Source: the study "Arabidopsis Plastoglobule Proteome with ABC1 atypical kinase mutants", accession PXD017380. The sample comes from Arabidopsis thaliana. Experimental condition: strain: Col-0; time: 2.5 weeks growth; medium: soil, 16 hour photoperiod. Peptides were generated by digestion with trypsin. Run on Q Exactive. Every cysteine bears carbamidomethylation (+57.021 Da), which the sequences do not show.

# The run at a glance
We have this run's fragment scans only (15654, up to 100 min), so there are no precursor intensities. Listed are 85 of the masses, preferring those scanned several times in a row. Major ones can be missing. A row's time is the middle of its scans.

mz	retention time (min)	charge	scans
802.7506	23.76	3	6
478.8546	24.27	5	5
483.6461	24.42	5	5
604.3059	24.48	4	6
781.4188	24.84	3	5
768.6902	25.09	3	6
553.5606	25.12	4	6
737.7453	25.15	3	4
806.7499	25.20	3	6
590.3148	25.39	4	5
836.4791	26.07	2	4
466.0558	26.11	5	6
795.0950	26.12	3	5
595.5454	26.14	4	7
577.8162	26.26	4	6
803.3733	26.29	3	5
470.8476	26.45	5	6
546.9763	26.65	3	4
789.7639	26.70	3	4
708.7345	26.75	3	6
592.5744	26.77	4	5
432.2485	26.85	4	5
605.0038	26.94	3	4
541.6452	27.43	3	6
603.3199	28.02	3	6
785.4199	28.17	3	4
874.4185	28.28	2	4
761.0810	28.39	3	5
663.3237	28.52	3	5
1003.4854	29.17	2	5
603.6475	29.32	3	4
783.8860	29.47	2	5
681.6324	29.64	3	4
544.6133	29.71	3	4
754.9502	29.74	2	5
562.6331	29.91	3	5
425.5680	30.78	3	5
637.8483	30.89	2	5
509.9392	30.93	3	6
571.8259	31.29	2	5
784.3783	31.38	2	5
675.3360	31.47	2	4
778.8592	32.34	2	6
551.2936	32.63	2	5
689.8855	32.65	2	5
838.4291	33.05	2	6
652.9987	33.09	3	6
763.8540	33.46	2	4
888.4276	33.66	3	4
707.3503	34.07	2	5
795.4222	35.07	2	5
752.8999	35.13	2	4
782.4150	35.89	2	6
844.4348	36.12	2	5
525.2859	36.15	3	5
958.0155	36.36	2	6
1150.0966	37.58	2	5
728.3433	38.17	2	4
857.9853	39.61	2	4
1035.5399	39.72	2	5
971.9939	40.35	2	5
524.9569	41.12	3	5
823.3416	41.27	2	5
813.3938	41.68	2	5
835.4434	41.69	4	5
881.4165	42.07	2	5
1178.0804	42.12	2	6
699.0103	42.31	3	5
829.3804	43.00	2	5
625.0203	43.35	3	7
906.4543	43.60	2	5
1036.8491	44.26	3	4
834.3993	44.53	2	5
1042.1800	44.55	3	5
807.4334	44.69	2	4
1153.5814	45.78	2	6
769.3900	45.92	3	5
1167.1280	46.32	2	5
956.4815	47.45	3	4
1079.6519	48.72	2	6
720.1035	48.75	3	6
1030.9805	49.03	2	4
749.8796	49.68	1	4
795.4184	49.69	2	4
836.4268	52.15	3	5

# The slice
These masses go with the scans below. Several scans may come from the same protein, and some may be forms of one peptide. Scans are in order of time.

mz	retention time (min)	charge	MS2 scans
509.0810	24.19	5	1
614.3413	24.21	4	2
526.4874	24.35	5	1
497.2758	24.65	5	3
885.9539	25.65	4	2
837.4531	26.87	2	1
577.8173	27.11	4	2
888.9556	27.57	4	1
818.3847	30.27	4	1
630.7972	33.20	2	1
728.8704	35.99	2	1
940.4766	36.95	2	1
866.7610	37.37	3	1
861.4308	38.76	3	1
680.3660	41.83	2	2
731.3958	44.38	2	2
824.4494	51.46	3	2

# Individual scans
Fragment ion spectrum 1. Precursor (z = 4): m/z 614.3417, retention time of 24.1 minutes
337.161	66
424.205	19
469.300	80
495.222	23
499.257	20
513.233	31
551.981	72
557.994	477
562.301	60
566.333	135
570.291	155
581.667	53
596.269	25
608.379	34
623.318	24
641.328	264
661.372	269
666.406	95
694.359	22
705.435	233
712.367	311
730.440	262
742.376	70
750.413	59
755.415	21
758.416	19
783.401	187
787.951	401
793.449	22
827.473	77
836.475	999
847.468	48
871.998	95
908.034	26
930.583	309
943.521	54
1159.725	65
Peaks accounted for:
608.379	y6
705.435	y7 +P
930.583	y9 +PK
1159.725	y11 +TK
666.406	y13++ +TA
730.440	y15++ +GA
787.951	y16++ +D
836.475	y17++ +P
557.994	y17+++
871.998	y18++ +A
581.667	y18+++
499.257	b5
570.291	b6 +A
641.328	b7 +A
712.367	b8 +A
783.401	b9 +A
827.473	y17-H2O++
623.318	b7-H2O
694.359	b8-H2O
513.233	int. PDGATA
Top candidate: KDSPAAAAAPDGATATKPKPPPIGPK
P(correct): 90%

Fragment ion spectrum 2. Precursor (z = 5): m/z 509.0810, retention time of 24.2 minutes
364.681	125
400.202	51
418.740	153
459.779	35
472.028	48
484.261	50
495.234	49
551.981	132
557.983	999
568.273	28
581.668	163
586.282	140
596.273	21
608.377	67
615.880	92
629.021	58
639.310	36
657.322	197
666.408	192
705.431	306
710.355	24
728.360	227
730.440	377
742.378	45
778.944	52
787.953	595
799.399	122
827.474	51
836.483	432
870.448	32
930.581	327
Compared with scan 1, the neutral mass is about 87.03 Da heavier. The peaks in common include that scan's y7, y9, y13++, y15++, y16++, y17++, y17+++ and y18+++. Shifted by that mass: scan 1's b5 to 586.282 (b6 here), b6 to 657.322 (b7 here), b7 to 728.360 (b8 here), b8 to 799.399 (b9 here), b9 to 870.448 (b10 here).
Peaks accounted for:
608.377	y6
705.431	y7 +P
930.581	y9 +PK
615.880	y12++ +ATK
666.408	y13++ +T
730.440	y15++ +GA
787.953	y16++ +D
836.483	y17++ +P
557.983	y17+++
581.668	y18+++ +A
629.021	y20+++ +AA
586.282	b6
657.322	b7 +A
728.360	b8 +A
364.681	b8++
799.399	b9 +A
400.202	b9++
870.448	b10 +A
778.944	y16-H2O++
827.474	y17-H2O++
568.273	b6-H2O
639.310	b7-H2O
710.355	b8-H2O
Top candidate: SKDSPAAAAAPDGATATKPKPPPIGPK
P(correct): 90%

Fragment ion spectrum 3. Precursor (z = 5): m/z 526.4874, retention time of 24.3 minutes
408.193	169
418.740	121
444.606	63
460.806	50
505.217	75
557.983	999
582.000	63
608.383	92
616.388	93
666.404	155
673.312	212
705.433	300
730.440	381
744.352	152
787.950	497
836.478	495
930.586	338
Relative to scan 2, the neutral mass is about 87.03 Da heavier. Shared peaks include scan 2's y6, y7, y9, y13++, y15++, y16++, y17++ and y17+++. Moved by the same mass, divided by the ion's charge: that scan's b6 to 673.312 (b7 here), b7 to 744.352 (b8 here), b8++ to 408.193 (b9++ here).
Peaks accounted for:
608.383	y6
705.433	y7 +P
930.586	y9 +PK
666.404	y13++
444.606	y13+++
730.440	y15++ +GA
787.950	y16++ +D
836.478	y17++ +P
557.983	y17+++
505.217	b5
673.312	b7 +PA
744.352	b8 +A
408.193	b9++ +A
Top candidate: SSKDSPAAAAAPDGATATKPKPPPIGPK
P(correct): 90%

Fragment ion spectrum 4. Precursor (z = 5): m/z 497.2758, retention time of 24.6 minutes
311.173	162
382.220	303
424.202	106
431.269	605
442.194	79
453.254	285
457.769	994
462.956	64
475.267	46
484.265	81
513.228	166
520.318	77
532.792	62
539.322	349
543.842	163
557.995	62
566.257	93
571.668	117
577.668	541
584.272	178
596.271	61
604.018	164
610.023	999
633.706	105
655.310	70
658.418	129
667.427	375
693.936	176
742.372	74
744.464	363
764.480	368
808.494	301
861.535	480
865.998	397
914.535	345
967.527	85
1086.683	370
Peaks accounted for:
667.427	y6
764.480	y7 +P
861.535	y8 +P
431.269	y8++
1086.683	y10 +PK
543.842	y10++
658.418	y12++ +TK
693.936	y13++ +A
462.956	y13+++
744.464	y14++ +T
520.318	y15+++ +A
808.494	y16++ +G
539.322	y16+++
865.998	y17++ +D
577.668	y17+++
914.535	y18++ +P
610.023	y18+++
633.706	y19+++ +A
442.194	b5
513.228	b6 +A
584.272	b7 +A
655.310	b8 +A
566.257	b7-H2O
311.173	int. PAAA
Top candidate: DSPAAAAAPDGATATKPKPPPIGPKR
P(correct): 99%

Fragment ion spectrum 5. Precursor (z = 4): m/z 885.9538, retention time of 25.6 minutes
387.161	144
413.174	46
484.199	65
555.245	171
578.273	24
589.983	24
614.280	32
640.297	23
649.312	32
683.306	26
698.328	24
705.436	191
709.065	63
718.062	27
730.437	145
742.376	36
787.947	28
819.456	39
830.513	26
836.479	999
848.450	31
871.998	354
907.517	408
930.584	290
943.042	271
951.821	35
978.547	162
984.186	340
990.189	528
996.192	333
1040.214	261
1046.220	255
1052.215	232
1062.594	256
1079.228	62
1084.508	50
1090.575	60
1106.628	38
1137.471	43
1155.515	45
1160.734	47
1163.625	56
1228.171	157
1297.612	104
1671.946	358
Peaks accounted for:
705.436	y7
930.584	y9 +PK
730.437	y15++
787.947	y16++ +D
1671.946	y17 +P
836.479	y17++
871.998	y18++ +A
907.517	y19++ +A
943.042	y20++ +A
978.547	y21++ +A
1062.594	y23++ +PA
1163.625	y25++ +DS
996.192	y32+++
1052.215	y34+++ +PA
1090.575	y35+++ +D
484.199	b5
555.245	b6 +A
1297.612	b29-NH3++
Top candidate: AAEDPAP[Oxidation]ASSSSKDSPAAAAAPDGATATKPKPPPIGPK
P(correct): 30%

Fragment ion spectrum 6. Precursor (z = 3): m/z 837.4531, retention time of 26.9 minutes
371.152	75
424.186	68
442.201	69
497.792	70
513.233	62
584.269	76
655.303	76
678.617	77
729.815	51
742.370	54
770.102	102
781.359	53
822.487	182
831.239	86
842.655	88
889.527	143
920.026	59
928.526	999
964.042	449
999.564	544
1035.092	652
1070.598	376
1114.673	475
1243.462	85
Peaks accounted for:
889.527	y8
1114.673	y10 +PK
822.487	y16++
928.526	y18++ +PD
964.042	y19++ +A
999.564	y20++ +A
1035.092	y21++ +A
1070.598	y22++ +A
770.102	y24+++ +PA
371.152	b4
442.201	b5 +A
513.233	b6 +A
584.269	b7 +A
655.303	b8 +A
920.026	y18-NH3++
424.186	b5-H2O
Top candidate: DSPAAAAAPDGATATKPKPPPIGPK[Formyl]R
P(correct): 30%

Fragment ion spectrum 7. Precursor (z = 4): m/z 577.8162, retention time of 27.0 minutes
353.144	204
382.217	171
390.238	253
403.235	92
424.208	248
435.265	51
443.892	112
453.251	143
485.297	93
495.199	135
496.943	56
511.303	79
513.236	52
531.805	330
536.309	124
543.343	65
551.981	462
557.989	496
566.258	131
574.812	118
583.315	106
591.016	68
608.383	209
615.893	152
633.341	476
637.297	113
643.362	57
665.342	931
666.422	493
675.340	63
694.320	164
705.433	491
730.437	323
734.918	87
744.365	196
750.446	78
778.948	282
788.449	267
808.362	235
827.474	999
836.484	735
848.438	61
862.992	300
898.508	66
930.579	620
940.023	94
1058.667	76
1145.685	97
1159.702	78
Peaks accounted for:
608.383	y6
705.433	y7 +P
930.579	y9 +PK
1058.667	y10 +K
1159.702	y11 +T
615.893	y12++ +A
730.437	y15++ +GAT
778.948	y16++ +D[Dehydrated]
827.474	y17++ +P
551.981	y17+++
862.992	y18++ +A
898.508	y19++ +A
513.236	b6
353.144	b4-H2O
566.258	b7-H2O
637.297	b8-H2O
453.251	int. PAAAAA
Top candidate: DSPAAAAAPD[Dehydrated]GATATKPKPPPIGPK
P(correct): 40%

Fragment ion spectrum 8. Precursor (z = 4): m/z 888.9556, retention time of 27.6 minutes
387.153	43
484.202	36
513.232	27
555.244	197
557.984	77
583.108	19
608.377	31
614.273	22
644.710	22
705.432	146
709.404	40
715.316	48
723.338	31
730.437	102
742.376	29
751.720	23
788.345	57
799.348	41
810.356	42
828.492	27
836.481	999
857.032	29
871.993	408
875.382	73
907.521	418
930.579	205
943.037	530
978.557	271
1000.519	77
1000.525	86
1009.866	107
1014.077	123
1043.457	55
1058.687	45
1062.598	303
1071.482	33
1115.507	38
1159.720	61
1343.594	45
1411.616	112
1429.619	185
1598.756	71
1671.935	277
Peaks accounted for: none made
Top candidate: none found

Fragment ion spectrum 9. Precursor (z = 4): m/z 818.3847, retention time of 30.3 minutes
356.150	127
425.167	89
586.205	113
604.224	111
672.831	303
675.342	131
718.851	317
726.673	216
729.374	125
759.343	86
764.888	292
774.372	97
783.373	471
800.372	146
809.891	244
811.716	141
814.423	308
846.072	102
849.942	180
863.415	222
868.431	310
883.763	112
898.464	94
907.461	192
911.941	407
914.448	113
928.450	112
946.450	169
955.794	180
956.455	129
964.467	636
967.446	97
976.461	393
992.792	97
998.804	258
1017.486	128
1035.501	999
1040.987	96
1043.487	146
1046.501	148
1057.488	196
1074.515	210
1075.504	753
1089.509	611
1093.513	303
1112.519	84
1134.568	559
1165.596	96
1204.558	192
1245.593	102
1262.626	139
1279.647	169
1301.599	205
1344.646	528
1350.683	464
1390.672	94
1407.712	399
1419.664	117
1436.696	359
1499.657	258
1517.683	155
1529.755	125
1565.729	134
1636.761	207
Peaks accounted for:
1035.501	y9
1134.568	y10 +V
1262.626	y11 +Q
675.342	y12++ +S
1436.696	y13 +S
718.851	y13++
1565.729	y14 +E
783.373	y14++
1636.761	y15 +A
868.431	y16++ +V
911.941	y17++ +S
976.461	y18++ +E
1040.987	y19++ +E
1089.509	y20++ +P
726.673	y20+++
846.072	y23+++ +KTE
883.763	y24+++ +L
955.794	y26+++ +SE
998.804	y27+++ +E
863.415	b7
964.467	b8 +T
1093.513	b9 +E
1204.558	b22++
1017.486	y9-H2O
1245.593	y11-NH3
1419.664	y13-NH3
774.372	y14-H2O++
809.891	y15-H2O++
967.446	y18-H2O++
604.224	b5-H2O
946.450	b8-H2O
1075.504	b9-H2O
1301.599	b11-H2O
1517.683	b13-H2O
356.150	int. EPE
Top candidate: EFESELKTEPEESVAESSQVATSNKEEEK
P(correct): 99%

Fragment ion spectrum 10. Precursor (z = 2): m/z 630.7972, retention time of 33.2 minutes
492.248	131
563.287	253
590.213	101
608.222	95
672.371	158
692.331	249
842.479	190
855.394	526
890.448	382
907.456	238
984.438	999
Peaks accounted for:
492.248	y4
563.287	y5 +A
692.331	y6 +E
855.394	y7 +Y
984.438	y8 +E
Top candidate: YLEYEADVMK
P(correct): 99%

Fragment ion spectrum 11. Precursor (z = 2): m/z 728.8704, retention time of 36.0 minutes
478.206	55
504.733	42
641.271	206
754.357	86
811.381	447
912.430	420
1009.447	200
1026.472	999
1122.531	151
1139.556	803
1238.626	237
Peaks accounted for:
478.206	y3 +E[Methyl]CR
641.271	y4 +Y
754.357	y5 +I
811.381	y6 +G
912.430	y7 +T
1026.472	y8 +N
1139.556	y9 +L
1238.626	y10 +V
1009.447	y8-NH3
504.733	y8-H2O++
1122.531	y9-NH3
Top candidate: FAVLNTGIYE[Methyl]CR
P(correct): 80%
Not ruled out: FAVLNTGIYECR[Methyl] [10%]
Localization is not certain.

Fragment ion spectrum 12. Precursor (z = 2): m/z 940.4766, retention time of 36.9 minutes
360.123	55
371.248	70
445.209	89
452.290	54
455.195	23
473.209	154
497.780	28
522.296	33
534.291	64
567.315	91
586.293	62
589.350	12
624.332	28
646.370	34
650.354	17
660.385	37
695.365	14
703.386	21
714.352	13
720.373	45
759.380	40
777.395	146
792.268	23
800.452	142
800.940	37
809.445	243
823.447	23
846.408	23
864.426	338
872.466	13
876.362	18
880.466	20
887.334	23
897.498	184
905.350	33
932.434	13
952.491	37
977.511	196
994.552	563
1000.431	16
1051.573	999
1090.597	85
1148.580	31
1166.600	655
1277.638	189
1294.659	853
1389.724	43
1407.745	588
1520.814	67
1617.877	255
Peaks accounted for:
589.350	y5
646.370	y6 +G
703.386	y7 +G
800.452	y8 +P
897.498	y9 +P
994.552	y10 +P
497.780	y10++
1051.573	y11 +G
1166.600	y12 +D
1294.659	y13 +Q
1407.745	y14 +L
1617.877	y16 +PL
809.445	y16++
360.123	b3 +DM[Oxidation]P
473.209	b4 +L
586.293	b5 +L
714.352	b6 +Q
880.466	y9-NH3
1148.580	y12-H2O
1277.638	y13-NH3
1389.724	y14-H2O
695.365	y14-H2O++
455.195	b4-H2O
522.296	b5-CH4SO
650.354	b6-CH4SO
452.290	int. PLLQ
567.315	int. PLLQD
Top candidate: DM[Oxidation]PLLQDGPPPGGFAPVR
P(correct): 99%

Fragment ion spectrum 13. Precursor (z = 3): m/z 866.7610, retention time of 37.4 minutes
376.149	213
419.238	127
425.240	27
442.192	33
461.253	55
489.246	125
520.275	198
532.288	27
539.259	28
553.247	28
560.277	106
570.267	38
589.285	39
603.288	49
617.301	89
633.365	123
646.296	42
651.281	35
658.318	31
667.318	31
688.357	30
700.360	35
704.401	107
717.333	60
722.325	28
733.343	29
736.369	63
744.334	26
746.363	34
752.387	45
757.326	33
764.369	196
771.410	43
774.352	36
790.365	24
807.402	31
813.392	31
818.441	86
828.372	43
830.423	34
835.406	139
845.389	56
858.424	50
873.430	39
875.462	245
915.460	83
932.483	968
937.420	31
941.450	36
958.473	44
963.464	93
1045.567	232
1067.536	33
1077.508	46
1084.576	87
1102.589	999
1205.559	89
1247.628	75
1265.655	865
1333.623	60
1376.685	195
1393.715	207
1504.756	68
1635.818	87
Peaks accounted for:
520.275	y5
633.365	y6 +L
704.401	y7 +A
818.441	y8 +N
875.462	y9 +G
932.483	y10 +G
1045.567	y11 +L
1102.589	y12 +G
1265.655	y13 +Y
1393.715	y14 +Q
1635.818	y16 +NQ
560.277	b5
617.301	b6 +G
764.369	b7 +F
835.406	b8 +A
963.464	b9 +Q
1077.508	b10 +N
1205.559	b11 +Q
1333.623	b12 +Q
915.460	y10-NH3
1084.576	y12-H2O
1376.685	y14-NH3
688.357	y14-H2O++
1504.756	y15-NH3
752.387	y15-H2O++
873.430	y17-H2O++
425.240	b4-CH4SO
746.363	b7-H2O
771.410	b8-CH4SO
736.369	a7
Top candidate: M[Oxidation]VEIAGFAQNQQYGLGGNALTSGQK
P(correct): 99%

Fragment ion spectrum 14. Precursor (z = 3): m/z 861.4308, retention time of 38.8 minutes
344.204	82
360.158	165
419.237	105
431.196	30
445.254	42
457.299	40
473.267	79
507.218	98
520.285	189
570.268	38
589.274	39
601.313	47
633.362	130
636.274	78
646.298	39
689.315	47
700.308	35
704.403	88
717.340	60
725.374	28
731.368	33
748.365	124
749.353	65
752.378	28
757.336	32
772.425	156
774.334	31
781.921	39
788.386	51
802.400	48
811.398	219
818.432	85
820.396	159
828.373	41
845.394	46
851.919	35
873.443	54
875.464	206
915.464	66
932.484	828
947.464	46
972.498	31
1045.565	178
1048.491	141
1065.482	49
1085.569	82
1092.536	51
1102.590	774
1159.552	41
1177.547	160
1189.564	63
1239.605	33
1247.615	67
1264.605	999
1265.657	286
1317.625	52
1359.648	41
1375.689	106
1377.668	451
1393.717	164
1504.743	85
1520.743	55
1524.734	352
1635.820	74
Compared with scan 13, this peptide measures about 15.99 Da lighter. Recurring here: that scan's y8, y9, y10, y11, y12, y13, y14 and y16. Shifted by that mass: that scan's b6 to 601.313, b7 to 748.365, b9 to 947.464, b11 to 1189.564, b12 to 1317.625.
Peaks accounted for:
633.362	y6
704.403	y7 +A
818.432	y8 +N
875.464	y9 +G
932.484	y10 +G
1045.565	y11 +L
1102.590	y12 +G
1265.657	y13 +Y
1393.717	y14 +Q
1635.820	y16 +NQ
360.158	b3 +MVE
601.313	b6 +IAG
748.365	b7 +F
947.464	b9 +AQ
1189.564	b11 +NQ
1317.625	b12 +Q
915.464	y10-NH3
1085.569	y12-NH3
1247.615	y13-H2O
1375.689	y14-H2O
1504.743	y15-NH3
752.378	y15-H2O++
873.443	y17-H2O++
Top candidate: MVEIAGFAQNQQYGLGGNALTSGQK
P(correct): 99%

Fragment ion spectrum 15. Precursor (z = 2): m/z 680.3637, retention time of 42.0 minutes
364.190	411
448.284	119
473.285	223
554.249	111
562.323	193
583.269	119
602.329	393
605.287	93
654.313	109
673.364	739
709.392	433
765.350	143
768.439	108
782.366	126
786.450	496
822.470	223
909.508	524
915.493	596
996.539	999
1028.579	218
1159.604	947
Peaks accounted for:
448.284	y4
562.323	y5 +N
709.392	y6 +F
822.470	y7 +L
909.508	y8 +S
996.539	y9 +S
1159.604	y10 +Y
364.190	b3 +SLY
Top candidate: SLYSSLFNSITK
P(correct): 99%

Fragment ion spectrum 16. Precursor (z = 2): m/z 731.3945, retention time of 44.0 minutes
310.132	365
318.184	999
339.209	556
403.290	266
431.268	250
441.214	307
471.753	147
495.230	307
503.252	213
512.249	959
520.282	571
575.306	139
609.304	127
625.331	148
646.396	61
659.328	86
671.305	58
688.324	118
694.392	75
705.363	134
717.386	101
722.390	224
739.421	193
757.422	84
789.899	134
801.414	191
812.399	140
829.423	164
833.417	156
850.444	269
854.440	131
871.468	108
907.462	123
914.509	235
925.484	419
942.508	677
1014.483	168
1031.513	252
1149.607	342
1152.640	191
Peaks accounted for:
520.282	y4
705.363	y6 +NA
833.417	y7 +Q
1031.513	y9 +PT
318.184	b3 +FGL
431.268	b4 +L
757.422	b7 +PTQ
871.468	b8 +N
942.508	b9 +A
1152.640	b11 +PL
503.252	y4-NH3
688.324	y6-NH3
1014.483	y9-NH3
739.421	b7-H2O
854.440	b8-NH3
925.484	b9-NH3
914.509	a9
722.390	precursor-H2O++
441.214	int. PTQN
512.249	int. PTQNA
609.304	int. PTQNAP
Top candidate: FGLLPTQNAPLQY
P(correct): 99%

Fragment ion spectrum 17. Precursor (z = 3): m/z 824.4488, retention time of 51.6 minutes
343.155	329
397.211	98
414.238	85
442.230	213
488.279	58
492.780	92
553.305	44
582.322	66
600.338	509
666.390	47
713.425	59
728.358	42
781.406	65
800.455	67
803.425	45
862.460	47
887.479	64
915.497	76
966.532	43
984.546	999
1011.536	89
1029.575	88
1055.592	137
Peaks accounted for:
582.322	y5
984.546	y9
492.780	y9++
1055.592	y10 +A
803.425	b8
966.532	y9-H2O
Top candidate: SVLVESTSGNTGIGLAFIAASKGYK at M+1
P(correct): 60%

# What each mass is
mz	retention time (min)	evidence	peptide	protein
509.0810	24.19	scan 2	SKDSPAAAAAPDGATATKPKPPPIGPK	PSAE1
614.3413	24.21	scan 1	KDSPAAAAAPDGATATKPKPPPIGPK	PSAE1
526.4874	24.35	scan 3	SSKDSPAAAAAPDGATATKPKPPPIGPK	PSAE1
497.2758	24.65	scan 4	DSPAAAAAPDGATATKPKPPPIGPKR	PSAE1
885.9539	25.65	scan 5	AAEDPAP[Oxidation]ASSSSKDSPAAAAAPDGATATKPKPPPIGPK (only a guess)	PSAE1, if the peptide is right
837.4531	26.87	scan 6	DSPAAAAAPDGATATKPKPPPIGPK[Formyl]R (only a guess)	PSAE1, if the peptide is right
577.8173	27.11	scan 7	DSPAAAAAPD[Dehydrated]GATATKPKPPPIGPK (only a guess)	PSAE1, if the peptide is right
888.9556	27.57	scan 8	unassigned	-
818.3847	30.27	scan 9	EFESELKTEPEESVAESSQVATSNKEEEK	TATA
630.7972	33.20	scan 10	YLEYEADVMK	At2g33220 (or a close relative)
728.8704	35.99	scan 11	FAVLNTGIYE[Methyl]CR (site uncertain)	hypothetical protein (A0A178W6Q7)
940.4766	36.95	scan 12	DM[Oxidation]PLLQDGPPPGGFAPVR	At2g33220 (or a close relative)
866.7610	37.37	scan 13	M[Oxidation]VEIAGFAQNQQYGLGGNALTSGQK	hypothetical protein (A0A178W6Q7)
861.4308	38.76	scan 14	MVEIAGFAQNQQYGLGGNALTSGQK	hypothetical protein (A0A178W6Q7)
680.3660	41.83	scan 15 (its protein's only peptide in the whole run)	SLYSSLFNSITK	PQL3 (rests on one peptide)
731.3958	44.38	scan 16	FGLLPTQNAPLQY	At2g20490
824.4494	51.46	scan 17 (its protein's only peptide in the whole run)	SVLVESTSGNTGIGLAFIAASKGYK at M+1 (uncertain)	OASB, if the peptide is right (rests on one peptide)

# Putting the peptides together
- Scans 1, 2, 3 and 4: 4 peptides of Photosystem I reaction center subunit IV A, chloroplastic (PSAE1, Q9S831). These scans cover residues 55-83 of its 143 residues. Scans 5, 6 and 7 may belong here too.
- Scans 10 and 12: 2 peptides of NADH dehydrogenase [ubiquinone] 1 alpha subcomplex subunit 13-B (At2g33220, O49313). These scans cover residues 17-34 and 104-113 of its 143 residues. Each could also come from a close relative.
- Scans 11, 13 and 14: 2 peptides of hypothetical protein (AXX17_At1g48980, A0A178W6Q7). These scans cover residues 92-103 and 149-173 of its 195 residues.